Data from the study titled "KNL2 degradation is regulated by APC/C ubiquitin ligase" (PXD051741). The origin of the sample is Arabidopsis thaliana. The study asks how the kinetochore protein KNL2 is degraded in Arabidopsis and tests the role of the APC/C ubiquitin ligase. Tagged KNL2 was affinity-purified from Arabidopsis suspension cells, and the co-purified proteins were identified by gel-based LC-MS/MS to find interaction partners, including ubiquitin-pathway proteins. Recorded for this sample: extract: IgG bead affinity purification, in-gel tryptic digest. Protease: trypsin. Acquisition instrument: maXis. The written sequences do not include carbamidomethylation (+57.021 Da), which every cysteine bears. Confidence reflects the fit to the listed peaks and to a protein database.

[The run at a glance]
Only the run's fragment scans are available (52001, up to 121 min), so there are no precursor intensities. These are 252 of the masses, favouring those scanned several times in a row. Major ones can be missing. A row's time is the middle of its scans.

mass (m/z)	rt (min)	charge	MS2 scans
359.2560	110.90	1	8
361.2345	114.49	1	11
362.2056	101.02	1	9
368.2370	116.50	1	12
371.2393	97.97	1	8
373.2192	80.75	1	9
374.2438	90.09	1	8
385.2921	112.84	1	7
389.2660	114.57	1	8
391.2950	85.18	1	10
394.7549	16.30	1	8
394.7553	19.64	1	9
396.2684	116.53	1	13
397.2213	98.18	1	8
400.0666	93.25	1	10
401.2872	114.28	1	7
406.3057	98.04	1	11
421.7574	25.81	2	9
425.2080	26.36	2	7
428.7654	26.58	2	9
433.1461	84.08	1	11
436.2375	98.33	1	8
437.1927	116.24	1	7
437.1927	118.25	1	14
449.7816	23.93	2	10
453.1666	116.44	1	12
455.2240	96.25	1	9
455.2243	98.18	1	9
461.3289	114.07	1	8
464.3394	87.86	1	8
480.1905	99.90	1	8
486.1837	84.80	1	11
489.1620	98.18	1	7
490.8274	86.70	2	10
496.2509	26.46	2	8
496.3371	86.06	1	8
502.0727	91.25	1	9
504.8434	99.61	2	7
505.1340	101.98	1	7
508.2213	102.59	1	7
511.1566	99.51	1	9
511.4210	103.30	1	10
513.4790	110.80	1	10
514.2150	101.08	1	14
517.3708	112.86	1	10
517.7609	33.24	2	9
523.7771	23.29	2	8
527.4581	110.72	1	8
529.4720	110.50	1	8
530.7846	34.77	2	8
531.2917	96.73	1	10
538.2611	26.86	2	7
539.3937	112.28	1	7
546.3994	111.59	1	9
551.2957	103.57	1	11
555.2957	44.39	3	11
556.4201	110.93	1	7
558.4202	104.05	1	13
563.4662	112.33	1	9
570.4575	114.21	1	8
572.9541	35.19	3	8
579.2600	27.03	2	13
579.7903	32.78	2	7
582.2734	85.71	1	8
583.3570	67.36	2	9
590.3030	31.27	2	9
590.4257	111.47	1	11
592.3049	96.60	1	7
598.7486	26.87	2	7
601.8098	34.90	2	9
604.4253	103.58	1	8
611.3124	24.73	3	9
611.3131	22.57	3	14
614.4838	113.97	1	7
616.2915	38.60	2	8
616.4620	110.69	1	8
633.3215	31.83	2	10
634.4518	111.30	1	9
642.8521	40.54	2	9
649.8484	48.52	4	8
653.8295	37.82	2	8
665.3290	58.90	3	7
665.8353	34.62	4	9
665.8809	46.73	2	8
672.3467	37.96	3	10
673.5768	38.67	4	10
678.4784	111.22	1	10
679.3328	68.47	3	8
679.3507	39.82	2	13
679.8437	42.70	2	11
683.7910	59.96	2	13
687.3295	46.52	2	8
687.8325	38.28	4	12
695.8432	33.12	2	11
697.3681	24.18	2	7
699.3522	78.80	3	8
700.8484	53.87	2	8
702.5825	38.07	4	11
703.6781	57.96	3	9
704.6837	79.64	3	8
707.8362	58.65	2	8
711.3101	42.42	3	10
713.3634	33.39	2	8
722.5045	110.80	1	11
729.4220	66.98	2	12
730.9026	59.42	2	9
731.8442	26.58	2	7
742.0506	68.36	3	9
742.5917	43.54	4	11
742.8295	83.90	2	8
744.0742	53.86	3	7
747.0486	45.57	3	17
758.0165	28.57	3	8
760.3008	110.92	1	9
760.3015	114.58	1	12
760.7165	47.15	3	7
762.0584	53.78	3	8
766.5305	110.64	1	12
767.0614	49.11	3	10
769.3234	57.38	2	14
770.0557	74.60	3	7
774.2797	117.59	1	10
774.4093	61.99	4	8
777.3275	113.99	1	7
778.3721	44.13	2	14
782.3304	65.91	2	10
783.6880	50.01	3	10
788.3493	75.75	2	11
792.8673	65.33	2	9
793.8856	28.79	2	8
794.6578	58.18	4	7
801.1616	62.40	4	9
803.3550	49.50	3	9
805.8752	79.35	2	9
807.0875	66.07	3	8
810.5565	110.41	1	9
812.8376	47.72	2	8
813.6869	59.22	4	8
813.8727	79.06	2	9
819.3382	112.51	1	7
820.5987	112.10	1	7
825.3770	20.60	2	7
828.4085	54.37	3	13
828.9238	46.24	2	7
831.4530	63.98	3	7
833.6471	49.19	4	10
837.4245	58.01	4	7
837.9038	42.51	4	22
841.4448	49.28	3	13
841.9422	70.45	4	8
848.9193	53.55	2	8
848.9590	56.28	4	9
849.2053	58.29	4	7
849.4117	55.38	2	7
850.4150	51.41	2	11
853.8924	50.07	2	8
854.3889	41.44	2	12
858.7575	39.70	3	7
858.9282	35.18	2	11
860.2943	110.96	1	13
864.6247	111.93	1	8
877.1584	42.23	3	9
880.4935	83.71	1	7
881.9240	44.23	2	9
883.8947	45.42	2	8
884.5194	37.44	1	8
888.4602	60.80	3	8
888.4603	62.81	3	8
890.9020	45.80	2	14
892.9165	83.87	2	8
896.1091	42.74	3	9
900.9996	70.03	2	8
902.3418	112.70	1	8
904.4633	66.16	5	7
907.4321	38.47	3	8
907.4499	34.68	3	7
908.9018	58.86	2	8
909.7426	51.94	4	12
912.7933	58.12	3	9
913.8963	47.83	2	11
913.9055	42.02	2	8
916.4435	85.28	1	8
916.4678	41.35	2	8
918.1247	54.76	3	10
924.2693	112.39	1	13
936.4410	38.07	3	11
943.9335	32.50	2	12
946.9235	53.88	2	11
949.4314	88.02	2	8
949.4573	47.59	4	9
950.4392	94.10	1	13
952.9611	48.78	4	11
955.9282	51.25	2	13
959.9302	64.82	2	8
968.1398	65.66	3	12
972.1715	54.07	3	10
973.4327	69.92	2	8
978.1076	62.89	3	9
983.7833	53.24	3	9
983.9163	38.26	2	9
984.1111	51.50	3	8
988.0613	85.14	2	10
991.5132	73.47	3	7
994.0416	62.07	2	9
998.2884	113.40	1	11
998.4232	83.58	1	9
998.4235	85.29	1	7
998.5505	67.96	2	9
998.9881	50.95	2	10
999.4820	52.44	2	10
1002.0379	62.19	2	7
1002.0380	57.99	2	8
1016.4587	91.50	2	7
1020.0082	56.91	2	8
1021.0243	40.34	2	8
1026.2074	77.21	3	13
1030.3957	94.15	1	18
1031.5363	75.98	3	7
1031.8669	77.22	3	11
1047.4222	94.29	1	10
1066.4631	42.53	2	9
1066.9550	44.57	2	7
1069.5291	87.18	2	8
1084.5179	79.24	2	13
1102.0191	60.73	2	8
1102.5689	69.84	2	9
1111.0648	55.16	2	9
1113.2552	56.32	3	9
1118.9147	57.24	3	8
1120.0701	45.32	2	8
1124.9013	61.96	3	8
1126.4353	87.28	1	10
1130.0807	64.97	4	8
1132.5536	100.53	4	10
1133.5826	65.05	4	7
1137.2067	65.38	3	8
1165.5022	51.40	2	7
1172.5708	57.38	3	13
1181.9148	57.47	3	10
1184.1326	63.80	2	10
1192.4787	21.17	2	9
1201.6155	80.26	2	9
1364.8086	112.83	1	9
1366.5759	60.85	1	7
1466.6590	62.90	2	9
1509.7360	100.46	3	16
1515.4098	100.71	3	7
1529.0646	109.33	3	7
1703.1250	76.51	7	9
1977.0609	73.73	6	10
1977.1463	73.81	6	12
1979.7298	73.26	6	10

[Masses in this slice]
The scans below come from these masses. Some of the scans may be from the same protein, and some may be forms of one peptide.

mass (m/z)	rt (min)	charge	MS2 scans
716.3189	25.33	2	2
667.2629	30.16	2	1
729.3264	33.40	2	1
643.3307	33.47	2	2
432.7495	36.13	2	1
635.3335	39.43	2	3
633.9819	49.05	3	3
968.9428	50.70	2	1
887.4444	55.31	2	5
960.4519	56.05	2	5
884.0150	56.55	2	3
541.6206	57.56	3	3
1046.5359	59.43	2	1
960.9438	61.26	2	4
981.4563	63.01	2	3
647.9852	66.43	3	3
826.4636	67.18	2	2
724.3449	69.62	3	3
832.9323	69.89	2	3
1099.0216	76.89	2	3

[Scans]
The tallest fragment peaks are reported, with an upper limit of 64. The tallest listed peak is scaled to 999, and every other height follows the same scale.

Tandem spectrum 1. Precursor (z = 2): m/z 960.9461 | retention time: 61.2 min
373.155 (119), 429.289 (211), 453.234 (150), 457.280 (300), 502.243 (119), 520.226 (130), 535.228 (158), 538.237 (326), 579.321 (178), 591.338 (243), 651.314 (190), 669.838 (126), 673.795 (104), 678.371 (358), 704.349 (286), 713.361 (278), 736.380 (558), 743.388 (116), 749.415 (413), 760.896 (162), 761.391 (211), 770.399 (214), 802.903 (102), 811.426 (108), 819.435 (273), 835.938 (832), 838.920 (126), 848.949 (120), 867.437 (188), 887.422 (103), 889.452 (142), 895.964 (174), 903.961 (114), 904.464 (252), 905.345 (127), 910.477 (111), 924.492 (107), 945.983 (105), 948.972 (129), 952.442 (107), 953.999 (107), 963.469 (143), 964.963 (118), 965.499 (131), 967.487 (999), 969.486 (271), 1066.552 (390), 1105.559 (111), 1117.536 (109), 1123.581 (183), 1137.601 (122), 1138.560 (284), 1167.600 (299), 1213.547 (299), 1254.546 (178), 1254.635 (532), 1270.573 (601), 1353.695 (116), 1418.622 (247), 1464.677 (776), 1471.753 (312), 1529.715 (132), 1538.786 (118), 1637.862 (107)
Shortlist:
1. MASTFIGN[Deamidated]STSIQEMFR [0.50]
2. MASTFIGNSTSIQ[Deamidated]EMFR [0.05]
These differ only in where the modification sits.
Fragment annotation (top candidate):
373.155 119 b4-H2O
429.289 211 ?
453.234 150 y3
457.280 300 ?
502.243 119 ?
520.226 130 b5-H2O
535.228 158 ?
538.237 326 b5
579.321 178 ?
591.338 243 ?
651.314 190 b6
669.838 126 ?
673.795 104 ?
678.371 358 ?
704.349 286 ?
713.361 278 ?
736.380 558 ?
743.388 116 ?
749.415 413 ?
760.896 162 ?
761.391 211 ?
770.399 214 ?
802.903 102 ?
811.426 108 ?
819.435 273 ?
835.938 832 ?
838.920 126 ?
848.949 120 ?
867.437 188 ?
887.422 103 ?
889.452 142 ?
895.964 174 ?
903.961 114 ?
904.464 252 ?
905.345 127 ?
910.477 111 ?
924.492 107 ?
945.983 105 ?
948.972 129 ?
952.442 107 precursor-NH3++
953.999 107 ?
963.469 143 ?
964.963 118 ?
965.499 131 ?
967.487 999 ?
969.486 271 ?
1066.552 390 ?
1105.559 111 ?
1117.536 109 ?
1123.581 183 ?
1137.601 122 ?
1138.560 284 ?
1167.600 299 ?
1213.547 299 y10
1254.546 178 ?
1254.635 532 ?
1270.573 601 y11
1353.695 116 ?
1418.622 247 ?
1464.677 776 ?
1471.753 312 ?
1529.715 132 ?
1538.786 118 ?
1637.862 107 ?

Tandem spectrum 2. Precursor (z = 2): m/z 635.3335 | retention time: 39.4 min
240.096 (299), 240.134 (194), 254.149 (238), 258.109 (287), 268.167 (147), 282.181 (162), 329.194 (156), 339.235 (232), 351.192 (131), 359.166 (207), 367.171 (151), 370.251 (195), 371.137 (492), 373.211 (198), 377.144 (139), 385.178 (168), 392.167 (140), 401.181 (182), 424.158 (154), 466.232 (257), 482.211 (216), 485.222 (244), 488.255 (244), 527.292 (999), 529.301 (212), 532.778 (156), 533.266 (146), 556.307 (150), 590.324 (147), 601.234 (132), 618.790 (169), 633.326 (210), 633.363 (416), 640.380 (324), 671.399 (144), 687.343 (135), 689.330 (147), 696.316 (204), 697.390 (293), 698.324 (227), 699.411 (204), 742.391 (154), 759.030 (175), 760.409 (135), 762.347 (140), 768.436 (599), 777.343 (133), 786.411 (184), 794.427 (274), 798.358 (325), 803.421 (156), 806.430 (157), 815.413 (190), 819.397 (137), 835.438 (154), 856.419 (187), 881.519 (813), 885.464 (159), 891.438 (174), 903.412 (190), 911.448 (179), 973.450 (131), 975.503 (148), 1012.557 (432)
Shortlist:
1. EQMLQLPTGPR [0.99]
Fragment annotation:
240.096 299 b2-H2O
240.134 194 ?
254.149 238 ?
258.109 287 b2
268.167 147 ?
282.181 162 ?
329.194 156 y3
339.235 232 ?
351.192 131 ?
359.166 207 ?
367.171 151 ?
370.251 195 ?
371.137 492 b3-H2O
373.211 198 ?
377.144 139 ?
385.178 168 ?
392.167 140 ?
401.181 182 ?
424.158 154 ?
466.232 257 ?
482.211 216 ?
485.222 244 ?
488.255 244 ?
527.292 999 y5
529.301 212 ?
532.778 156 ?
533.266 146 ?
556.307 150 ?
590.324 147 ?
601.234 132 ?
618.790 169 ?
633.326 210 ?
633.363 416 ?
640.380 324 y6
671.399 144 ?
687.343 135 ?
689.330 147 ?
696.316 204 ?
697.390 293 ?
698.324 227 ?
699.411 204 ?
742.391 154 ?
759.030 175 ?
760.409 135 ?
762.347 140 ?
768.436 599 y7
777.343 133 ?
786.411 184 ?
794.427 274 ?
798.358 325 ?
803.421 156 ?
806.430 157 ?
815.413 190 ?
819.397 137 ?
835.438 154 ?
856.419 187 ?
881.519 813 y8
885.464 159 ?
891.438 174 ?
903.412 190 ?
911.448 179 ?
973.450 131 ?
975.503 148 ?
1012.557 432 y9

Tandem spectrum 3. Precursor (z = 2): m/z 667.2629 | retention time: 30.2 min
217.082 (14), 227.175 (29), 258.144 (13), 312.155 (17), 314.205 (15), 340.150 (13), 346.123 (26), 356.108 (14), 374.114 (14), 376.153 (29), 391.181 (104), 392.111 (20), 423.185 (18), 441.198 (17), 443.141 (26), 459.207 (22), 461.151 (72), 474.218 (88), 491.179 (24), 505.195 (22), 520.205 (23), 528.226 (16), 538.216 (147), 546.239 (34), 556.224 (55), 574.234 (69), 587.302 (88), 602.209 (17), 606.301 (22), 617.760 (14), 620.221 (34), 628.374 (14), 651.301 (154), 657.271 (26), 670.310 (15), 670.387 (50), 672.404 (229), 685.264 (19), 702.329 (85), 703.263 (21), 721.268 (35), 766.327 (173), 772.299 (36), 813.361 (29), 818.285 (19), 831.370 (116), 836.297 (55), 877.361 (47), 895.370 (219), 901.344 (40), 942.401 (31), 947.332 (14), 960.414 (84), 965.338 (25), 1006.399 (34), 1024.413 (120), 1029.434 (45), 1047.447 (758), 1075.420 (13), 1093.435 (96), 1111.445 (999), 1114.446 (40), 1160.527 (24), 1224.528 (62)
Shortlist:
1. EHDGEMTEEEK [0.50]
Fragment annotation:
217.082 14 ?
227.175 29 ?
258.144 13 y2-H2O
312.155 17 ?
314.205 15 ?
340.150 13 ?
346.123 26 ?
356.108 14 ?
374.114 14 ?
376.153 29 ?
391.181 104 ?
392.111 20 ?
423.185 18 ?
441.198 17 ?
443.141 26 ?
459.207 22 ?
461.151 72 ?
474.218 88 ?
491.179 24 ?
505.195 22 ?
520.205 23 ?
528.226 16 ?
538.216 147 ?
546.239 34 ?
556.224 55 ?
574.234 69 ?
587.302 88 ?
602.209 17 ?
606.301 22 ?
617.760 14 ?
620.221 34 ?
628.374 14 ?
651.301 154 ?
657.271 26 ?
670.310 15 ?
670.387 50 ?
672.404 229 ?
685.264 19 ?
702.329 85 ?
703.263 21 ?
721.268 35 ?
766.327 173 y6
772.299 36 ?
813.361 29 ?
818.285 19 ?
831.370 116 ?
836.297 55 ?
877.361 47 y7-H2O
895.370 219 y7
901.344 40 ?
942.401 31 ?
947.332 14 ?
960.414 84 ?
965.338 25 ?
1006.399 34 ?
1024.413 120 ?
1029.434 45 ?
1047.447 758 ?
1075.420 13 ?
1093.435 96 ?
1111.445 999 ?
1114.446 40 ?
1160.527 24 ?
1224.528 62 ?

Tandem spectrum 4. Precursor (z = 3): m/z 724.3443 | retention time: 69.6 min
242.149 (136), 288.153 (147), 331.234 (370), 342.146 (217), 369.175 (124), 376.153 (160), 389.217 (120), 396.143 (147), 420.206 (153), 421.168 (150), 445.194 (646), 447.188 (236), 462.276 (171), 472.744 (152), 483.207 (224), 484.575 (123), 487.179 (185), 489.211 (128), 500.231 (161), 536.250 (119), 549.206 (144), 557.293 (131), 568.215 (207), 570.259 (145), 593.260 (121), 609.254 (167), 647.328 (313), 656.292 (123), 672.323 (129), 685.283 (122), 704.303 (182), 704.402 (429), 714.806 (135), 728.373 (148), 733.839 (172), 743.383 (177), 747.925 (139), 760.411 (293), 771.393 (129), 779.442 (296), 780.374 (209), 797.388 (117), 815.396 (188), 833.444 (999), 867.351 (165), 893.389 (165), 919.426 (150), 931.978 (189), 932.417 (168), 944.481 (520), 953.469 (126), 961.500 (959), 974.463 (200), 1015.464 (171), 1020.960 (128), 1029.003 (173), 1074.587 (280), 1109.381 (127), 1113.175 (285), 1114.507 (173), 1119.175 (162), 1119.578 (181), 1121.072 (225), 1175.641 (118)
Shortlist:
1. SDLEMQYETLQEELMALK [0.99]
Fragment annotation:
242.149 136 ?
288.153 147 a3
331.234 370 y3
342.146 217 ?
369.175 124 ?
376.153 160 ?
389.217 120 ?
396.143 147 ?
420.206 153 ?
421.168 150 ?
445.194 646 b4
447.188 236 ?
462.276 171 y4
472.744 152 y8-NH3++
483.207 224 ?
484.575 123 ?
487.179 185 ?
489.211 128 ?
500.231 161 ?
536.250 119 ?
549.206 144 ?
557.293 131 ?
568.215 207 ?
570.259 145 ?
593.260 121 ?
609.254 167 ?
647.328 313 ?
656.292 123 ?
672.323 129 ?
685.283 122 ?
704.303 182 ?
704.402 429 y6
714.806 135 ?
728.373 148 ?
733.839 172 ?
743.383 177 ?
747.925 139 ?
760.411 293 ?
771.393 129 ?
779.442 296 ?
780.374 209 ?
797.388 117 ?
815.396 188 ?
833.444 999 y7
867.351 165 b7
893.389 165 ?
919.426 150 ?
931.978 189 ?
932.417 168 ?
944.481 520 y8-NH3
953.469 126 ?
961.500 959 y8
974.463 200 ?
1015.464 171 ?
1020.960 128 ?
1029.003 173 ?
1074.587 280 y9
1109.381 127 ?
1113.175 285 ?
1114.507 173 ?
1119.175 162 ?
1119.578 181 ?
1121.072 225 ?
1175.641 118 y10

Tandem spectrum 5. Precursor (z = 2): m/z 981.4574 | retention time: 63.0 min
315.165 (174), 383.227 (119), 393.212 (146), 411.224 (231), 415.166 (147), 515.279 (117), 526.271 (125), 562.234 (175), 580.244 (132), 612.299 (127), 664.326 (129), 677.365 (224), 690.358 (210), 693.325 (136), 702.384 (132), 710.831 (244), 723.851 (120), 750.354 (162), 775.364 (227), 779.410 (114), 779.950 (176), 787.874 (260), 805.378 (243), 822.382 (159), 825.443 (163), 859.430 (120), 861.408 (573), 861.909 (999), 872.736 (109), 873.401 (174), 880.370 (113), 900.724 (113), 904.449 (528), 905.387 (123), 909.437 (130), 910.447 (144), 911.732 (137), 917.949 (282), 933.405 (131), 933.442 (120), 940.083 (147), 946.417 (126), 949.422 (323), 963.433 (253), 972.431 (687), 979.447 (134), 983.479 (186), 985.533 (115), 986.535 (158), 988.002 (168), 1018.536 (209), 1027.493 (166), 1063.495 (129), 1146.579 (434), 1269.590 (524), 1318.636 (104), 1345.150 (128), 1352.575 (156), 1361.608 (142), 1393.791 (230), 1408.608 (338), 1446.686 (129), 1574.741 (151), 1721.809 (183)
Shortlist:
1. [Acetyl]-MASTFIGNSTSIQEMFR [0.35]
Fragment annotation:
315.165 174 ?
383.227 119 ?
393.212 146 ?
411.224 231 ?
415.166 147 b4-H2O
515.279 117 ?
526.271 125 ?
562.234 175 b5-H2O
580.244 132 b5
612.299 127 ?
664.326 129 ?
677.365 224 ?
690.358 210 ?
693.325 136 b6
702.384 132 ?
710.831 244 ?
723.851 120 ?
750.354 162 b7
775.364 227 ?
779.410 114 ?
779.950 176 ?
787.874 260 ?
805.378 243 ?
822.382 159 ?
825.443 163 ?
859.430 120 y15++
861.408 573 ?
861.909 999 ?
872.736 109 ?
873.401 174 ?
880.370 113 ?
900.724 113 ?
904.449 528 ?
905.387 123 ?
909.437 130 ?
910.447 144 y7
911.732 137 ?
917.949 282 ?
933.405 131 b9-H2O
933.442 120 ?
940.083 147 ?
946.417 126 ?
949.422 323 ?
963.433 253 ?
972.431 687 ?
979.447 134 ?
983.479 186 ?
985.533 115 ?
986.535 158 ?
988.002 168 ?
1018.536 209 ?
1027.493 166 ?
1063.495 129 ?
1146.579 434 ?
1269.590 524 y11
1318.636 104 ?
1345.150 128 ?
1352.575 156 ?
1361.608 142 ?
1393.791 230 ?
1408.608 338 ?
1446.686 129 ?
1574.741 151 ?
1721.809 183 ?

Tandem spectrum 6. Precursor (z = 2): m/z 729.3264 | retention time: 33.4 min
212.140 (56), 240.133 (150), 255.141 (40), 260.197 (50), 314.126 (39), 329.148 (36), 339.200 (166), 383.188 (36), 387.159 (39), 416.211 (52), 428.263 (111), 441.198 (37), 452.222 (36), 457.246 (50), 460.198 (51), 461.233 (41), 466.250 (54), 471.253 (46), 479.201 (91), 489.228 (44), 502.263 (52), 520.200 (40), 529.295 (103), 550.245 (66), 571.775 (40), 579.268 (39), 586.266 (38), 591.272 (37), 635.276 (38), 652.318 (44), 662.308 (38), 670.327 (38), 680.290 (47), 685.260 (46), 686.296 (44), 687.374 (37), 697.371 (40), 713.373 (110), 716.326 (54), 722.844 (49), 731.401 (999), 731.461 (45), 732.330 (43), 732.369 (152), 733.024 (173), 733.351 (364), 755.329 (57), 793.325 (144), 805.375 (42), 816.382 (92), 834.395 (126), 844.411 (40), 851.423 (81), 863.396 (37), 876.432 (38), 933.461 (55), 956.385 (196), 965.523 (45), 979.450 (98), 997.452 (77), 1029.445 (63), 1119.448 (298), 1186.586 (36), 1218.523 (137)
Shortlist:
1. [Delta:H(2)C(2)]-VNVYYNEASCGR [0.85]
Fragment annotation:
212.140 56 a2
240.133 150 b2
255.141 40 ?
260.197 50 ?
314.126 39 ?
329.148 36 ?
339.200 166 b3
383.188 36 ?
387.159 39 ?
416.211 52 ?
428.263 111 ?
441.198 37 ?
452.222 36 ?
457.246 50 ?
460.198 51 ?
461.233 41 ?
466.250 54 ?
471.253 46 ?
479.201 91 y4
489.228 44 ?
502.263 52 b4
520.200 40 ?
529.295 103 ?
550.245 66 y5
571.775 40 ?
579.268 39 ?
586.266 38 ?
591.272 37 ?
635.276 38 ?
652.318 44 ?
662.308 38 ?
670.327 38 ?
680.290 47 ?
685.260 46 ?
686.296 44 ?
687.374 37 ?
697.371 40 ?
713.373 110 ?
716.326 54 ?
722.844 49 ?
731.401 999 ?
731.461 45 ?
732.330 43 ?
732.369 152 ?
733.024 173 ?
733.351 364 ?
755.329 57 ?
793.325 144 y7
805.375 42 ?
816.382 92 ?
834.395 126 ?
844.411 40 ?
851.423 81 ?
863.396 37 ?
876.432 38 ?
933.461 55 ?
956.385 196 y8
965.523 45 ?
979.450 98 b8
997.452 77 ?
1029.445 63 ?
1119.448 298 y9
1186.586 36 ?
1218.523 137 y10

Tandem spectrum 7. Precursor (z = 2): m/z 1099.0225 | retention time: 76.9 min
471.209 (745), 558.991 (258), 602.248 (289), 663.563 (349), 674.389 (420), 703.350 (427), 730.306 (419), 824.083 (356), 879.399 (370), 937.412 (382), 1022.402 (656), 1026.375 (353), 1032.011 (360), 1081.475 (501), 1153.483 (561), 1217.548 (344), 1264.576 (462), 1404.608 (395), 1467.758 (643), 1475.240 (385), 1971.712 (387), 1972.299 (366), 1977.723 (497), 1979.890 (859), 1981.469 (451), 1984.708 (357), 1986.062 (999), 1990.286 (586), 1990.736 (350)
Shortlist:
1. [Delta:H(2)C(2)]-SDLEMQYETLQEELMALK [0.40]
Fragment annotation:
471.209 745 b4
558.991 258 ?
602.248 289 b5
663.563 349 ?
674.389 420 ?
703.350 427 ?
730.306 419 b6
824.083 356 ?
879.399 370 ?
937.412 382 ?
1022.402 656 b8
1026.375 353 ?
1032.011 360 ?
1081.475 501 ?
1153.483 561 ?
1217.548 344 ?
1264.576 462 ?
1404.608 395 ?
1467.758 643 ?
1475.240 385 ?
1971.712 387 ?
1972.299 366 ?
1977.723 497 ?
1979.890 859 ?
1981.469 451 ?
1984.708 357 ?
1986.062 999 ?
1990.286 586 ?
1990.736 350 ?

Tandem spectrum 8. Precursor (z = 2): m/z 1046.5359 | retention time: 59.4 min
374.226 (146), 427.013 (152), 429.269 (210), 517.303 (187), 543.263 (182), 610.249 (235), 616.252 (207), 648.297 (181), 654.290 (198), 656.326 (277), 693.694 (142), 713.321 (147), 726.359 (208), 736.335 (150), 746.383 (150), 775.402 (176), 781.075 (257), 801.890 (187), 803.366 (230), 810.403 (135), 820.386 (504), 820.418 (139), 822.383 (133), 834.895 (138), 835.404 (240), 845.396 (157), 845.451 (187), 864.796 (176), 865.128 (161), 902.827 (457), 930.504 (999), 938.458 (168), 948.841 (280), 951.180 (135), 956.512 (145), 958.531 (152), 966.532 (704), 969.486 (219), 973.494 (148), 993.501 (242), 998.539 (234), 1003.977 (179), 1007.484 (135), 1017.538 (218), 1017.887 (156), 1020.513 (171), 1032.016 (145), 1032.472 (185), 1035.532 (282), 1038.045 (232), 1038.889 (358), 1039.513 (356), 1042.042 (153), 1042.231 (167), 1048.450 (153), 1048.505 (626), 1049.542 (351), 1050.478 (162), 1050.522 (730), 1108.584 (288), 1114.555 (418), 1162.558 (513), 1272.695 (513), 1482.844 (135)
Shortlist: unidentified

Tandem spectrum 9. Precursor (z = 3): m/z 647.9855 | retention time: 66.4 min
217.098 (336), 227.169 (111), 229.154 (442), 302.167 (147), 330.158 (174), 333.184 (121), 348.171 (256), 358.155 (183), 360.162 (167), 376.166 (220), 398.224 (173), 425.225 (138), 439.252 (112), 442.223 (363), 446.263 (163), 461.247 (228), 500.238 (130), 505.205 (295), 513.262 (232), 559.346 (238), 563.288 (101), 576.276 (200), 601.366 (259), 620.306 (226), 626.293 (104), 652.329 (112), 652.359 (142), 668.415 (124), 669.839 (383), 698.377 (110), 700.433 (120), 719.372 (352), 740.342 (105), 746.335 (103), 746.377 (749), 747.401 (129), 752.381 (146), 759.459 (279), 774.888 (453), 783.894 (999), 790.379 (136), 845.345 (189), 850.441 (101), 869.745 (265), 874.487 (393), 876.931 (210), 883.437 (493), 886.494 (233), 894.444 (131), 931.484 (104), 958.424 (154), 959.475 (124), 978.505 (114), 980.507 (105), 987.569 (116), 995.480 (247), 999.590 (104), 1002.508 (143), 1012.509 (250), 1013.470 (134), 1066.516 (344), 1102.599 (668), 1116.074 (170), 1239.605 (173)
Shortlist:
1. [Acetyl]-FWEVVNLEHGIDQTGR [0.75]
Fragment annotation:
217.098 336 ?
227.169 111 ?
229.154 442 ?
302.167 147 ?
330.158 174 ?
333.184 121 y3
348.171 256 a2
358.155 183 b2-H2O
360.162 167 ?
376.166 220 b2
398.224 173 ?
425.225 138 ?
439.252 112 ?
442.223 363 y8++
446.263 163 ?
461.247 228 y4
500.238 130 ?
505.205 295 b3
513.262 232 ?
559.346 238 ?
563.288 101 y10++
576.276 200 y5
601.366 259 ?
620.306 226 y11++
626.293 104 ?
652.329 112 ?
652.359 142 ?
668.415 124 ?
669.839 383 y12++
698.377 110 ?
700.433 120 ?
719.372 352 y13++
740.342 105 ?
746.335 103 ?
746.377 749 y7
747.401 129 ?
752.381 146 ?
759.459 279 ?
774.888 453 y14-H2O++
783.894 999 y14++
790.379 136 ?
845.345 189 ?
850.441 101 ?
869.745 265 ?
874.487 393 ?
876.931 210 y15++
883.437 493 y8
886.494 233 ?
894.444 131 ?
931.484 104 ?
958.424 154 ?
959.475 124 ?
978.505 114 ?
980.507 105 ?
987.569 116 ?
995.480 247 ?
999.590 104 ?
1002.508 143 ?
1012.509 250 ?
1013.470 134 ?
1066.516 344 ?
1102.599 668 ?
1116.074 170 ?
1239.605 173 y11

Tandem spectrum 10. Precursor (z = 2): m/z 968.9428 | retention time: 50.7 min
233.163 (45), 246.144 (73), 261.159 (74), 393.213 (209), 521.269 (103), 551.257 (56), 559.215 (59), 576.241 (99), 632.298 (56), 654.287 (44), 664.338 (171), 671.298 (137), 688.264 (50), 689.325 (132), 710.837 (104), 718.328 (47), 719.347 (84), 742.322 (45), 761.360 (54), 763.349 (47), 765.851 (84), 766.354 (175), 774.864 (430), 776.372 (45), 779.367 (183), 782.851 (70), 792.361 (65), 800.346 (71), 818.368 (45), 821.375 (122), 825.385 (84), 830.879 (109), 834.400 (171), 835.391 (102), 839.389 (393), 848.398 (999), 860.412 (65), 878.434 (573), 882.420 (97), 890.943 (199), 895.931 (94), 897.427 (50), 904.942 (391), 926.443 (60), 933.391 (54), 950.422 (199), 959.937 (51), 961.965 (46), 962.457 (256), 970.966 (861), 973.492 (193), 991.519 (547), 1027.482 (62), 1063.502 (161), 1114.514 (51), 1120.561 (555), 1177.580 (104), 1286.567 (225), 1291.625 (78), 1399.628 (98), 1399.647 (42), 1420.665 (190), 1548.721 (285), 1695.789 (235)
Shortlist:
1. MASTFIGN[Deamidated]STSIQEM[Oxidation]FR [0.55]
Fragment annotation:
233.163 45 ?
246.144 73 ?
261.159 74 ?
393.213 209 ?
521.269 103 ?
551.257 56 ?
559.215 59 ?
576.241 99 ?
632.298 56 ?
654.287 44 ?
664.338 171 ?
671.298 137 ?
688.264 50 ?
689.325 132 ?
710.837 104 ?
718.328 47 ?
719.347 84 ?
742.322 45 ?
761.360 54 ?
763.349 47 ?
765.851 84 ?
766.354 175 ?
774.864 430 ?
776.372 45 ?
779.367 183 ?
782.851 70 ?
792.361 65 ?
800.346 71 ?
818.368 45 ?
821.375 122 ?
825.385 84 ?
830.879 109 ?
834.400 171 ?
835.391 102 ?
839.389 393 ?
848.398 999 ?
860.412 65 ?
878.434 573 ?
882.420 97 ?
890.943 199 ?
895.931 94 ?
897.427 50 ?
904.942 391 ?
926.443 60 y7
933.391 54 ?
950.422 199 ?
959.937 51 precursor-H2O++
961.965 46 ?
962.457 256 ?
970.966 861 ?
973.492 193 ?
991.519 547 ?
1027.482 62 y8
1063.502 161 ?
1114.514 51 y9
1120.561 555 ?
1177.580 104 ?
1286.567 225 y11
1291.625 78 ?
1399.628 98 ?
1399.647 42 y12
1420.665 190 ?
1548.721 285 ?
1695.789 235 ?

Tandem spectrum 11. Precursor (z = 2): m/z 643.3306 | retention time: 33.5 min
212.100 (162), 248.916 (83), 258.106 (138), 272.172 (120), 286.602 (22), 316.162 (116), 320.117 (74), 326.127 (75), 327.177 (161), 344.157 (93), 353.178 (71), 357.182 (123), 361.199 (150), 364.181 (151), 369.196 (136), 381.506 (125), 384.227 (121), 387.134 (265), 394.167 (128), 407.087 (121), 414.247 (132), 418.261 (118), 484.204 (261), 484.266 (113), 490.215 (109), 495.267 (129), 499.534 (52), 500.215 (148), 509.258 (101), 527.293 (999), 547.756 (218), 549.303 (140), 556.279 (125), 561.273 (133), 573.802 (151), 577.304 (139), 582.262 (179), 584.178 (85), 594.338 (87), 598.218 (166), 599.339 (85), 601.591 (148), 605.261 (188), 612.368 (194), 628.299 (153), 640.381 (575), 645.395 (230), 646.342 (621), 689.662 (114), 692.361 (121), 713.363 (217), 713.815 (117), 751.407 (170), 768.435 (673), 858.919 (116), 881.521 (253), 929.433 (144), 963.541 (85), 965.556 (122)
Relative to scan 2, the neutral mass is about 15.99 Da heavier. Recurring here: that scan's b2, y5, y6, y7 and y8.
Shortlist:
1. EQM[Oxidation]LQLPTGPR [0.99]
Fragment annotation:
212.100 162 ?
248.916 83 ?
258.106 138 b2
272.172 120 y2
286.602 22 ?
316.162 116 ?
320.117 74 ?
326.127 75 ?
327.177 161 ?
344.157 93 ?
353.178 71 ?
357.182 123 ?
361.199 150 ?
364.181 151 ?
369.196 136 ?
381.506 125 ?
384.227 121 ?
387.134 265 b3-H2O
394.167 128 ?
407.087 121 ?
414.247 132 ?
418.261 118 ?
484.204 261 ?
484.266 113 ?
490.215 109 ?
495.267 129 ?
499.534 52 ?
500.215 148 b4-H2O
509.258 101 ?
527.293 999 y5
547.756 218 ?
549.303 140 ?
556.279 125 ?
561.273 133 ?
573.802 151 ?
577.304 139 ?
582.262 179 ?
584.178 85 ?
594.338 87 ?
598.218 166 ?
599.339 85 ?
601.591 148 ?
605.261 188 ?
612.368 194 ?
628.299 153 ?
640.381 575 y6
645.395 230 ?
646.342 621 ?
689.662 114 ?
692.361 121 ?
713.363 217 ?
713.815 117 ?
751.407 170 y7-NH3
768.435 673 y7
858.919 116 ?
881.521 253 y8
929.433 144 ?
963.541 85 ?
965.556 122 ?

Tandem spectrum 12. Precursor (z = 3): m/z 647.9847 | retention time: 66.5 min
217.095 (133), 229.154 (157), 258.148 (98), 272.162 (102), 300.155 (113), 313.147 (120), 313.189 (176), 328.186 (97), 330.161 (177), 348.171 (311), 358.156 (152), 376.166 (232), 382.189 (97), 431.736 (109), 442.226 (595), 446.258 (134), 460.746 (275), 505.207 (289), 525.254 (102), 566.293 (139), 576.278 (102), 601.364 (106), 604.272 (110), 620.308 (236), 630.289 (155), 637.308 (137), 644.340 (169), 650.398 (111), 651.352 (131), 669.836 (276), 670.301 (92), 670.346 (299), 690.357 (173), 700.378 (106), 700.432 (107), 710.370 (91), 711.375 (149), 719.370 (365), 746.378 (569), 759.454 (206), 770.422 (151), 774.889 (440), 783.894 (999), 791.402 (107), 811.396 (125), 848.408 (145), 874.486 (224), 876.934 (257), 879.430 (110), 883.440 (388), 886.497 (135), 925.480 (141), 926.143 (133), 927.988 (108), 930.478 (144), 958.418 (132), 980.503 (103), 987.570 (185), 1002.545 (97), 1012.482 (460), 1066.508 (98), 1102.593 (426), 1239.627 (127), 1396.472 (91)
Shortlist:
1. [Acetyl]-FWEVVNLEHGIDQTGR [0.80]
Fragment annotation:
217.095 133 ?
229.154 157 ?
258.148 98 ?
272.162 102 ?
300.155 113 ?
313.147 120 ?
313.189 176 internal VVN
328.186 97 internal EVV
330.161 177 ?
348.171 311 a2
358.156 152 b2-H2O
376.166 232 b2
382.189 97 ?
431.736 109 ?
442.226 595 y8++
446.258 134 ?
460.746 275 ?
505.207 289 b3
525.254 102 ?
566.293 139 ?
576.278 102 y5
601.364 106 ?
604.272 110 b4
620.308 236 y11++
630.289 155 ?
637.308 137 ?
644.340 169 ?
650.398 111 ?
651.352 131 ?
669.836 276 y12++
670.301 92 ?
670.346 299 ?
690.357 173 ?
700.378 106 ?
700.432 107 ?
710.370 91 y13-H2O++
711.375 149 ?
719.370 365 y13++
746.378 569 y7
759.454 206 ?
770.422 151 ?
774.889 440 y14-H2O++
783.894 999 y14++
791.402 107 ?
811.396 125 ?
848.408 145 ?
874.486 224 ?
876.934 257 y15++
879.430 110 ?
883.440 388 y8
886.497 135 ?
925.480 141 ?
926.143 133 ?
927.988 108 ?
930.478 144 b7
958.418 132 ?
980.503 103 ?
987.570 185 ?
1002.545 97 ?
1012.482 460 y9
1066.508 98 ?
1102.593 426 ?
1239.627 127 y11
1396.472 91 ?

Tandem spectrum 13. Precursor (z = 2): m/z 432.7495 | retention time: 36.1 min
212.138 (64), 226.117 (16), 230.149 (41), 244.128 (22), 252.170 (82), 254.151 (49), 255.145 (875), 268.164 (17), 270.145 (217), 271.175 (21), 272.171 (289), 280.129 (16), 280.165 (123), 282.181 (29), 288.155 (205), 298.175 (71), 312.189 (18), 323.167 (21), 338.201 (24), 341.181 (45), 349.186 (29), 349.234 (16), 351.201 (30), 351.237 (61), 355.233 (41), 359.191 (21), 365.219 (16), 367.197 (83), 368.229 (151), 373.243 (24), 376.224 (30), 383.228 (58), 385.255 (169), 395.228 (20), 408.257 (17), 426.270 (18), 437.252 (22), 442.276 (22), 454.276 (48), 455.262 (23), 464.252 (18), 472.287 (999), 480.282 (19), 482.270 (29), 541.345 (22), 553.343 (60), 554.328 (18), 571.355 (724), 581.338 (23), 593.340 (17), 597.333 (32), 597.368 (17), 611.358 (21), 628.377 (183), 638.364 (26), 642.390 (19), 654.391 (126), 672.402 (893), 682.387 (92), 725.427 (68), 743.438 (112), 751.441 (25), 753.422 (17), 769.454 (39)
Shortlist:
1. [Delta:H(2)C(2)]-LSAPTPPR [0.50]
Fragment annotation:
212.138 64 ?
226.117 16 ?
230.149 41 ?
244.128 22 ?
252.170 82 ?
254.151 49 ?
255.145 875 y2-NH3
268.164 17 ?
270.145 217 internal APT
271.175 21 ?
272.171 289 y2
280.129 16 ?
280.165 123 b3-H2O
282.181 29 ?
288.155 205 ?
298.175 71 b3
312.189 18 ?
323.167 21 ?
338.201 24 ?
341.181 45 ?
349.186 29 ?
349.234 16 ?
351.201 30 ?
351.237 61 ?
355.233 41 ?
359.191 21 ?
365.219 16 ?
367.197 83 internal APTP
368.229 151 ?
373.243 24 ?
376.224 30 ?
383.228 58 ?
385.255 169 ?
395.228 20 b4
408.257 17 ?
426.270 18 ?
437.252 22 ?
442.276 22 ?
454.276 48 ?
455.262 23 ?
464.252 18 ?
472.287 999 ?
480.282 19 ?
482.270 29 ?
541.345 22 ?
553.343 60 ?
554.328 18 ?
571.355 724 ?
581.338 23 ?
593.340 17 b6
597.333 32 ?
597.368 17 ?
611.358 21 ?
628.377 183 ?
638.364 26 y6
642.390 19 ?
654.391 126 ?
672.402 893 ?
682.387 92 ?
725.427 68 ?
743.438 112 ?
751.441 25 ?
753.422 17 ?
769.454 39 ?

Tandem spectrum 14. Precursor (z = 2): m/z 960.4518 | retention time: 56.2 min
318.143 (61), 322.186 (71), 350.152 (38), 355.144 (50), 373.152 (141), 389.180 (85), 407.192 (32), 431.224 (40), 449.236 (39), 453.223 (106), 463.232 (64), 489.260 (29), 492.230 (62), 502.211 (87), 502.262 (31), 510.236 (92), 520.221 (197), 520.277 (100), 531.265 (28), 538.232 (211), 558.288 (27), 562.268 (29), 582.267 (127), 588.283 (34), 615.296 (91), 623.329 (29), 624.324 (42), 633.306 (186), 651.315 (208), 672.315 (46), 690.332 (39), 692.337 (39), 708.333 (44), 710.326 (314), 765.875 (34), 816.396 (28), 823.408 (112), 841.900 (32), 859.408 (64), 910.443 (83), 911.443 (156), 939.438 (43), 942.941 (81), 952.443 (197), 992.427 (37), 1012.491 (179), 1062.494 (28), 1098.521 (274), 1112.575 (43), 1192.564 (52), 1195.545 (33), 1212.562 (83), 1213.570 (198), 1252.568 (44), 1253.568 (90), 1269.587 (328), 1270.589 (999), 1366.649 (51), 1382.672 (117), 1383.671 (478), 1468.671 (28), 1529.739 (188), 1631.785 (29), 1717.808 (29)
Shortlist:
1. MASTFIGNSTSIQEMFR [0.99]
Fragment annotation:
318.143 61 ?
322.186 71 y2
350.152 38 ?
355.144 50 ?
373.152 141 b4-H2O
389.180 85 ?
407.192 32 internal ASTF
431.224 40 ?
449.236 39 internal STFI
453.223 106 y3
463.232 64 ?
489.260 29 ?
492.230 62 ?
502.211 87 ?
502.262 31 ?
510.236 92 a5
520.221 197 b5-H2O
520.277 100 ?
531.265 28 ?
538.232 211 b5
558.288 27 ?
562.268 29 ?
582.267 127 y4
588.283 34 ?
615.296 91 ?
623.329 29 ?
624.324 42 ?
633.306 186 b6-H2O
651.315 208 b6
672.315 46 ?
690.332 39 b7-H2O
692.337 39 ?
708.333 44 b7
710.326 314 y5
765.875 34 ?
816.396 28 ?
823.408 112 y6
841.900 32 ?
859.408 64 y15++
910.443 83 y7
911.443 156 ?
939.438 43 ?
942.941 81 ?
952.443 197 ?
992.427 37 ?
1012.491 179 ?
1062.494 28 ?
1098.521 274 y9
1112.575 43 ?
1192.564 52 b12-H2O
1195.545 33 y10-NH3
1212.562 83 y10
1213.570 198 ?
1252.568 44 y11-NH3
1253.568 90 ?
1269.587 328 y11
1270.589 999 ?
1366.649 51 ?
1382.672 117 y12
1383.671 478 ?
1468.671 28 ?
1529.739 188 y13
1631.785 29 ?
1717.808 29 y15

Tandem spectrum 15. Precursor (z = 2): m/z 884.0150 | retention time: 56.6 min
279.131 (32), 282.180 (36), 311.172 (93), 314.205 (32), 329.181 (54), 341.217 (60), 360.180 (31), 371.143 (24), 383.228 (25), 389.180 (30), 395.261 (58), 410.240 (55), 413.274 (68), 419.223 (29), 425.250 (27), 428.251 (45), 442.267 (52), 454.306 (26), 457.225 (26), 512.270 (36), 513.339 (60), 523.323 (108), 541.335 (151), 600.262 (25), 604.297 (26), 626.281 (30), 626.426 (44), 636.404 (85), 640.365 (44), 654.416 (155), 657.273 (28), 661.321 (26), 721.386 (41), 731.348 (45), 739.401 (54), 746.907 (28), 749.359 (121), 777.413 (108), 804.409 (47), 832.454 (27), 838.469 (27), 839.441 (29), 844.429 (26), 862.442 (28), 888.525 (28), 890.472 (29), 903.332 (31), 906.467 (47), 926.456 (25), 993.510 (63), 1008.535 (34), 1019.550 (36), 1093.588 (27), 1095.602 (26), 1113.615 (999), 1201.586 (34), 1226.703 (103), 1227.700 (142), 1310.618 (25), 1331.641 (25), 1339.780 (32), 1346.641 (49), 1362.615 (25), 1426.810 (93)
Shortlist:
1. VLQSLIPIVDQSVVEK [0.90]
Fragment annotation:
279.131 32 ?
282.180 36 ?
311.172 93 internal LQS-H2O
314.205 32 internal SLI
329.181 54 internal LQS
341.217 60 b3
360.180 31 ?
371.143 24 ?
383.228 25 ?
389.180 30 ?
395.261 58 ?
410.240 55 b4-H2O
413.274 68 ?
419.223 29 ?
425.250 27 ?
428.251 45 b4
442.267 52 internal LQSL
454.306 26 ?
457.225 26 ?
512.270 36 ?
513.339 60 a5
523.323 108 b5-H2O
541.335 151 b5
600.262 25 ?
604.297 26 ?
626.281 30 ?
626.426 44 a6
636.404 85 b6-H2O
640.365 44 ?
654.416 155 b6
657.273 28 ?
661.321 26 ?
721.386 41 ?
731.348 45 ?
739.401 54 ?
746.907 28 ?
749.359 121 ?
777.413 108 ?
804.409 47 y7
832.454 27 ?
838.469 27 ?
839.441 29 ?
844.429 26 ?
862.442 28 ?
888.525 28 ?
890.472 29 ?
903.332 31 ?
906.467 47 ?
926.456 25 ?
993.510 63 ?
1008.535 34 ?
1019.550 36 ?
1093.588 27 ?
1095.602 26 y10-H2O
1113.615 999 y10
1201.586 34 ?
1226.703 103 y11
1227.700 142 y11 13C
1310.618 25 ?
1331.641 25 ?
1339.780 32 y12
1346.641 49 ?
1362.615 25 ?
1426.810 93 y13

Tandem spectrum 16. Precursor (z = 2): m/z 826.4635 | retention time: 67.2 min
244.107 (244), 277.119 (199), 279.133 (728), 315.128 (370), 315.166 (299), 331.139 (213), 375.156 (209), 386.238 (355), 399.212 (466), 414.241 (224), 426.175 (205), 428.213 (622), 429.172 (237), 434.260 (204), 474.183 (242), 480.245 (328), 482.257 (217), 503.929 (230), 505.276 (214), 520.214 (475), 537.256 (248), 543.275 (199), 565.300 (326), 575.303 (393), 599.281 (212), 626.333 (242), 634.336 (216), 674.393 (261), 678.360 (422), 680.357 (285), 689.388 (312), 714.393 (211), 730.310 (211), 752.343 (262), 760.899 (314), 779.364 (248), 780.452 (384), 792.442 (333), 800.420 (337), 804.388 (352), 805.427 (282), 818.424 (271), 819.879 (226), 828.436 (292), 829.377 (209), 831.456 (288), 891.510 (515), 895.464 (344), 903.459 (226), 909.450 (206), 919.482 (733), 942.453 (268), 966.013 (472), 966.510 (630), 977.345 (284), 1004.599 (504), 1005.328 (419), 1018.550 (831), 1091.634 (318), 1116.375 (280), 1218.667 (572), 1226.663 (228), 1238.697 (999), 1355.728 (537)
Shortlist:
1. SLNVFSLVISGTSSLK [0.90]
Fragment annotation:
244.107 244 ?
277.119 199 ?
279.133 728 ?
315.128 370 ?
315.166 299 b3
331.139 213 ?
375.156 209 ?
386.238 355 a4
399.212 466 ?
414.241 224 b4
426.175 205 ?
428.213 622 ?
429.172 237 ?
434.260 204 y4
474.183 242 ?
480.245 328 ?
482.257 217 ?
503.929 230 ?
505.276 214 ?
520.214 475 ?
537.256 248 ?
543.275 199 ?
565.300 326 ?
575.303 393 y6-NH3
599.281 212 ?
626.333 242 ?
634.336 216 ?
674.393 261 ?
678.360 422 ?
680.357 285 ?
689.388 312 ?
714.393 211 ?
730.310 211 ?
752.343 262 ?
760.899 314 ?
779.364 248 ?
780.452 384 ?
792.442 333 y8
800.420 337 ?
804.388 352 ?
805.427 282 ?
818.424 271 ?
819.879 226 ?
828.436 292 ?
829.377 209 ?
831.456 288 ?
891.510 515 y9
895.464 344 ?
903.459 226 ?
909.450 206 ?
919.482 733 ?
942.453 268 ?
966.013 472 ?
966.510 630 ?
977.345 284 ?
1004.599 504 y10
1005.328 419 ?
1018.550 831 ?
1091.634 318 y11
1116.375 280 ?
1218.667 572 b12
1226.663 228 ?
1238.697 999 y12
1355.728 537 ?

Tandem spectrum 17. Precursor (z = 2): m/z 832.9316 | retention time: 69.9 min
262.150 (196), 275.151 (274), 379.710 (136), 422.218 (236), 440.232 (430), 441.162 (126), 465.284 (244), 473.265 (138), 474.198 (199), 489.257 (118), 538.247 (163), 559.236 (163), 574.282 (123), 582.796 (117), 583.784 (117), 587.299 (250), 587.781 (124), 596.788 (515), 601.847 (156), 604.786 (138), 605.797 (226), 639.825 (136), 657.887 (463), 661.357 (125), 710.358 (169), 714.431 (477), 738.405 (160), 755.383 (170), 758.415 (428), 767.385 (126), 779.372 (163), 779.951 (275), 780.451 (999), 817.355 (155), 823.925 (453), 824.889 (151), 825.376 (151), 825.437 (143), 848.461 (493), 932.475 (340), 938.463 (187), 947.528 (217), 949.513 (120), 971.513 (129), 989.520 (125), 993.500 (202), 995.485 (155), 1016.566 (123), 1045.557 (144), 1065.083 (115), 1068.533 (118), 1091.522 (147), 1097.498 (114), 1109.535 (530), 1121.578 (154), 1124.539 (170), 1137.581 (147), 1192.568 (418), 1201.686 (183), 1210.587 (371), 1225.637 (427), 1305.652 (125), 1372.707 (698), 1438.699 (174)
Shortlist:
1. [Acetyl]-LHFFMVGFAPLTSR [0.80]
Fragment annotation:
262.150 196 y2
275.151 274 b2-H2O
379.710 136 ?
422.218 236 b3-H2O
440.232 430 b3
441.162 126 ?
465.284 244 ?
473.265 138 ?
474.198 199 ?
489.257 118 ?
538.247 163 ?
559.236 163 ?
574.282 123 ?
582.796 117 ?
583.784 117 ?
587.299 250 b4
587.781 124 ?
596.788 515 ?
601.847 156 ?
604.786 138 ?
605.797 226 ?
639.825 136 ?
657.887 463 ?
661.357 125 ?
710.358 169 ?
714.431 477 ?
738.405 160 ?
755.383 170 y13++
758.415 428 ?
767.385 126 ?
779.372 163 ?
779.951 275 ?
780.451 999 ?
817.355 155 ?
823.925 453 precursor-H2O++
824.889 151 ?
825.376 151 ?
825.437 143 ?
848.461 493 y8
932.475 340 ?
938.463 187 ?
947.528 217 y9
949.513 120 ?
971.513 129 ?
989.520 125 ?
993.500 202 ?
995.485 155 ?
1016.566 123 ?
1045.557 144 ?
1065.083 115 ?
1068.533 118 ?
1091.522 147 ?
1097.498 114 ?
1109.535 530 ?
1121.578 154 ?
1124.539 170 ?
1137.581 147 ?
1192.568 418 ?
1201.686 183 ?
1210.587 371 ?
1225.637 427 y11
1305.652 125 ?
1372.707 698 y12
1438.699 174 ?

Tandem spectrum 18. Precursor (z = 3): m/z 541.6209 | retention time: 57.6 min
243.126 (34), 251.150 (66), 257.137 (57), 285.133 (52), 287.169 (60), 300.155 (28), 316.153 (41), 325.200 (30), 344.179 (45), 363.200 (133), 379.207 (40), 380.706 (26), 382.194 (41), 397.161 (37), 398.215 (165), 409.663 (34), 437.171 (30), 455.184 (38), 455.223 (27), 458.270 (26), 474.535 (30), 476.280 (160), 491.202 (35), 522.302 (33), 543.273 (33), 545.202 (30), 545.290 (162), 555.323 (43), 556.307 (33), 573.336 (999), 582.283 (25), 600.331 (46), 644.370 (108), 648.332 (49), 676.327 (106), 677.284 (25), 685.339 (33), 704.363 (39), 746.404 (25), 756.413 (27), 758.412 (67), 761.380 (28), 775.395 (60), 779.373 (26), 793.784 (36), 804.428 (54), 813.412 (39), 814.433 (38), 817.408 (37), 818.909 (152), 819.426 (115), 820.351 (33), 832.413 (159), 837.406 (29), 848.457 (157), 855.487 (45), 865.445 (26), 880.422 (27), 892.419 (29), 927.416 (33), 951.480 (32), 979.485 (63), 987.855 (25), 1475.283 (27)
Shortlist:
1. LHFFMVGFAPLTSR [0.99]
Fragment annotation:
243.126 34 ?
251.150 66 b2
257.137 57 ?
285.133 52 internal HF
287.169 60 y5++
300.155 28 ?
316.153 41 ?
325.200 30 ?
344.179 45 ?
363.200 133 y3
379.207 40 ?
380.706 26 ?
382.194 41 ?
397.161 37 ?
398.215 165 b3
409.663 34 ?
437.171 30 ?
455.184 38 ?
455.223 27 ?
458.270 26 y4-H2O
474.535 30 ?
476.280 160 y4
491.202 35 ?
522.302 33 ?
543.273 33 ?
545.202 30 ?
545.290 162 b4
555.323 43 y5-H2O
556.307 33 y5-NH3
573.336 999 y5
582.283 25 ?
600.331 46 ?
644.370 108 y6
648.332 49 a5
676.327 106 b5
677.284 25 ?
685.339 33 ?
704.363 39 ?
746.404 25 ?
756.413 27 ?
758.412 67 ?
761.380 28 ?
775.395 60 b6
779.373 26 ?
793.784 36 ?
804.428 54 ?
813.412 39 ?
814.433 38 ?
817.408 37 ?
818.909 152 ?
819.426 115 ?
820.351 33 ?
832.413 159 b7
837.406 29 ?
848.457 157 y8
855.487 45 ?
865.445 26 ?
880.422 27 ?
892.419 29 ?
927.416 33 ?
951.480 32 ?
979.485 63 b8
987.855 25 ?
1475.283 27 ?

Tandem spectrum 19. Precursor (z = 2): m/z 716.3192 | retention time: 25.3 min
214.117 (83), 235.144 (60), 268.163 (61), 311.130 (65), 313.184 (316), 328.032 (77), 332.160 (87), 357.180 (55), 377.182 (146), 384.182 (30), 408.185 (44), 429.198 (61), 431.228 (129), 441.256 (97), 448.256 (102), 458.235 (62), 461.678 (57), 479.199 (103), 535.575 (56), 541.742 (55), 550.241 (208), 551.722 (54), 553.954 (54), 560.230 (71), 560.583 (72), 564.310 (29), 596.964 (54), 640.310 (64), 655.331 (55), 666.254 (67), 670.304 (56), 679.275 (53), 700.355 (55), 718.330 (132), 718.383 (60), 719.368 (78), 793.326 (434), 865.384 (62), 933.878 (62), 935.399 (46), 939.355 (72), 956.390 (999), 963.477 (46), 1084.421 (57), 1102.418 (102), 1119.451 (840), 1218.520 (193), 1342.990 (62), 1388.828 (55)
Compared with scan 6, the neutral mass is about 26.01 Da lighter. Shared peaks include scan 6's y4, y5, y7, y8, y9 and y10. Shifted by that mass: scan 6's b2 to 214.117, b3 to 313.184.
Shortlist:
1. VNVYYNEASCGR [0.99]
Fragment annotation:
214.117 83 b2
235.144 60 ?
268.163 61 ?
311.130 65 ?
313.184 316 b3
328.032 77 ?
332.160 87 ?
357.180 55 ?
377.182 146 internal NVY
384.182 30 ?
408.185 44 ?
429.198 61 ?
431.228 129 ?
441.256 97 ?
448.256 102 ?
458.235 62 b4-H2O
461.678 57 ?
479.199 103 y4
535.575 56 ?
541.742 55 ?
550.241 208 y5
551.722 54 y9-NH3++
553.954 54 ?
560.230 71 y9++
560.583 72 ?
564.310 29 ?
596.964 54 ?
640.310 64 ?
655.331 55 ?
666.254 67 ?
670.304 56 ?
679.275 53 y6
700.355 55 ?
718.330 132 ?
718.383 60 ?
719.368 78 ?
793.326 434 y7
865.384 62 b7-NH3
933.878 62 ?
935.399 46 ?
939.355 72 y8-NH3
956.390 999 y8
963.477 46 ?
1084.421 57 ?
1102.418 102 y9-NH3
1119.451 840 y9
1218.520 193 y10
1342.990 62 ?
1388.828 55 ?

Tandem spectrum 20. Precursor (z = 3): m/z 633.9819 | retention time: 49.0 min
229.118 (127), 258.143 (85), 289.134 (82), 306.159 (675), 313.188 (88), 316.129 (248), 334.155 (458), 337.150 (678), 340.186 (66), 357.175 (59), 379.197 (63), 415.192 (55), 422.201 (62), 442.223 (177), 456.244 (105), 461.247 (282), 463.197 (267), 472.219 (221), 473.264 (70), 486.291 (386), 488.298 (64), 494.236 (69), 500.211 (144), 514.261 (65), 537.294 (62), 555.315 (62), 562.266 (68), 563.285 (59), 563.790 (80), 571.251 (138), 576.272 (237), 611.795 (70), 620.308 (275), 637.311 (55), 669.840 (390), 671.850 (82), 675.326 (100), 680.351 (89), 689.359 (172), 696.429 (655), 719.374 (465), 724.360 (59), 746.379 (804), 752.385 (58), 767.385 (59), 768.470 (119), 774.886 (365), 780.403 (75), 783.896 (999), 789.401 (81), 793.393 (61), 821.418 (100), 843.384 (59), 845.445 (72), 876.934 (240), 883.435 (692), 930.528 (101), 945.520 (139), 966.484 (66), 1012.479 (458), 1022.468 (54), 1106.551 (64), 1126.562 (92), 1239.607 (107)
Shortlist:
1. FWEVVNLEHGIDQTGR [0.99]
Fragment annotation:
229.118 127 internal EV
258.143 85 ?
289.134 82 ?
306.159 675 a2
313.188 88 internal VVN
316.129 248 internal WE
334.155 458 b2
337.150 678 ?
340.186 66 ?
357.175 59 internal NLE
379.197 63 ?
415.192 55 ?
422.201 62 ?
442.223 177 y8++
456.244 105 internal VNLE
461.247 282 y4
463.197 267 b3
472.219 221 ?
473.264 70 ?
486.291 386 ?
488.298 64 ?
494.236 69 internal NLEH
500.211 144 ?
514.261 65 ?
537.294 62 ?
555.315 62 ?
562.266 68 b4
563.285 59 y10++
563.790 80 y10++ 13C
571.251 138 ?
576.272 237 y5
611.795 70 y11-NH3++
620.308 275 y11++
637.311 55 ?
669.840 390 y12++
671.850 82 ?
675.326 100 ?
680.351 89 ?
689.359 172 y6
696.429 655 ?
719.374 465 y13++
724.360 59 ?
746.379 804 y7
752.385 58 ?
767.385 59 ?
768.470 119 ?
774.886 365 y14-H2O++
780.403 75 ?
783.896 999 y14++
789.401 81 ?
793.393 61 ?
821.418 100 ?
843.384 59 ?
845.445 72 ?
876.934 240 y15++
883.435 692 y8
930.528 101 ?
945.520 139 ?
966.484 66 ?
1012.479 458 y9
1022.468 54 ?
1106.551 64 ?
1126.562 92 ?
1239.607 107 y11

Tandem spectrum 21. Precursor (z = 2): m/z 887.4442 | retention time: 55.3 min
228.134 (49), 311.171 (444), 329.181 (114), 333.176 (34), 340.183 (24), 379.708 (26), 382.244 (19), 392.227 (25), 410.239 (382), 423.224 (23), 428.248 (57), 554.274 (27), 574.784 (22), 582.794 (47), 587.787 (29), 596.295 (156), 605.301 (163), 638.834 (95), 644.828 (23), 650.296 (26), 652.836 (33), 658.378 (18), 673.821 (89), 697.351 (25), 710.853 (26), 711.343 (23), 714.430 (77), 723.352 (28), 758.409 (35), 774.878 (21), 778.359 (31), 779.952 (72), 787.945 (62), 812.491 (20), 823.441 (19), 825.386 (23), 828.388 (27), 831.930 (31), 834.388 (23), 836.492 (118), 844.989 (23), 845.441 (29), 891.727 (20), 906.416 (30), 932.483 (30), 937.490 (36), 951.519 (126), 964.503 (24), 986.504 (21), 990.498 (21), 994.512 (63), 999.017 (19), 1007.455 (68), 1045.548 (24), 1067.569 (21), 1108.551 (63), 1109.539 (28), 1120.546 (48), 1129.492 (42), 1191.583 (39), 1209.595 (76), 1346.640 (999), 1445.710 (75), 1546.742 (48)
Shortlist:
1. NLTVPELTQQMWDAK [0.99]
Fragment annotation:
228.134 49 b2
311.171 444 b3-H2O
329.181 114 b3
333.176 34 y3
340.183 24 internal PEL
379.708 26 ?
382.244 19 ?
392.227 25 ?
410.239 382 b4-H2O
423.224 23 ?
428.248 57 b4
554.274 27 ?
574.784 22 ?
582.794 47 ?
587.787 29 ?
596.295 156 ?
605.301 163 ?
638.834 95 ?
644.828 23 ?
650.296 26 y5
652.836 33 ?
658.378 18 ?
673.821 89 y11++
697.351 25 internal PELTQQ
710.853 26 ?
711.343 23 ?
714.430 77 ?
723.352 28 y12++
758.409 35 ?
774.878 21 ?
778.359 31 y6
779.952 72 ?
787.945 62 ?
812.491 20 ?
823.441 19 ?
825.386 23 ?
828.388 27 ?
831.930 31 ?
834.388 23 ?
836.492 118 ?
844.989 23 ?
845.441 29 ?
891.727 20 ?
906.416 30 y7
932.483 30 ?
937.490 36 ?
951.519 126 ?
964.503 24 ?
986.504 21 ?
990.498 21 ?
994.512 63 ?
999.017 19 ?
1007.455 68 y8
1045.548 24 ?
1067.569 21 ?
1108.551 63 ?
1109.539 28 ?
1120.546 48 y9
1129.492 42 ?
1191.583 39 ?
1209.595 76 ?
1346.640 999 y11
1445.710 75 y12
1546.742 48 y13

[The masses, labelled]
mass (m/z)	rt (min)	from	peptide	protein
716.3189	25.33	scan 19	VNVYYNEASCGR	TUBB7 (or a close relative)
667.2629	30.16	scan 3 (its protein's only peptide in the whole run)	EHDGEMTEEEK (only a guess)	At3g49900, if the peptide is right (rests on one peptide)
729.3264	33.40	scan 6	[Delta:H(2)C(2)]-VNVYYNEASCGR	TUBB7 (or a close relative)
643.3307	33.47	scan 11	EQM[Oxidation]LQLPTGPR	EIF4B2
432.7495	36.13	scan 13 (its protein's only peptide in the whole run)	[Delta:H(2)C(2)]-LSAPTPPR (uncertain)	MAK10 homologue (A0A5S9WXP3), if the peptide is right (rests on one peptide)
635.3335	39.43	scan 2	EQMLQLPTGPR	EIF4B2
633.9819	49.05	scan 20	FWEVVNLEHGIDQTGR	TUBB7
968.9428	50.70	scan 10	MASTFIGN[Deamidated]STSIQEM[Oxidation]FR (uncertain)	TUBB7 (or a close relative), if the peptide is right
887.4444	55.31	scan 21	NLTVPELTQQMWDAK	TUBB7
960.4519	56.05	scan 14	MASTFIGNSTSIQEMFR	TUBB7 (or a close relative)
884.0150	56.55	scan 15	VLQSLIPIVDQSVVEK	PP2AA2
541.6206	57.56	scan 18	LHFFMVGFAPLTSR	TUBB7 (or a close relative)
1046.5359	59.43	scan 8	unlabelled	-
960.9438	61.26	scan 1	MASTFIGN[Deamidated]STSIQEMFR (uncertain)	TUBB7 (or a close relative), if the peptide is right
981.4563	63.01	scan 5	[Acetyl]-MASTFIGNSTSIQEMFR (only a guess)	TUBB7 (or a close relative), if the peptide is right
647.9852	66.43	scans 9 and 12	[Acetyl]-FWEVVNLEHGIDQTGR (uncertain)	TUBB7, if the peptide is right
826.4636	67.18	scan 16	SLNVFSLVISGTSSLK	GMP synthase [glutamine-hydrolyzing] (Q9CAD1)
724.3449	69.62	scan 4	SDLEMQYETLQEELMALK	KRT9 of Homo sapiens (or a close relative), a contaminant
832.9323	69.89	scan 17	[Acetyl]-LHFFMVGFAPLTSR (uncertain)	TUBB7 (or a close relative), if the peptide is right
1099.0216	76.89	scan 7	[Delta:H(2)C(2)]-SDLEMQYETLQEELMALK (only a guess)	KRT9 of Homo sapiens (or a close relative), a contaminant, if the peptide is right

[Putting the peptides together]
- Scans 6, 14, 18, 19, 20 and 21: 5 peptides of Tubulin beta-7 chain (TUBB7, P29515). These scans cover residues 20-35, 47-58, 263-276, 283-297 and 363-379 of its 449 residues. 3 of the peptides could also come from a close relative. Scans 1, 5, 9, 10, 12 and 17 may belong here too.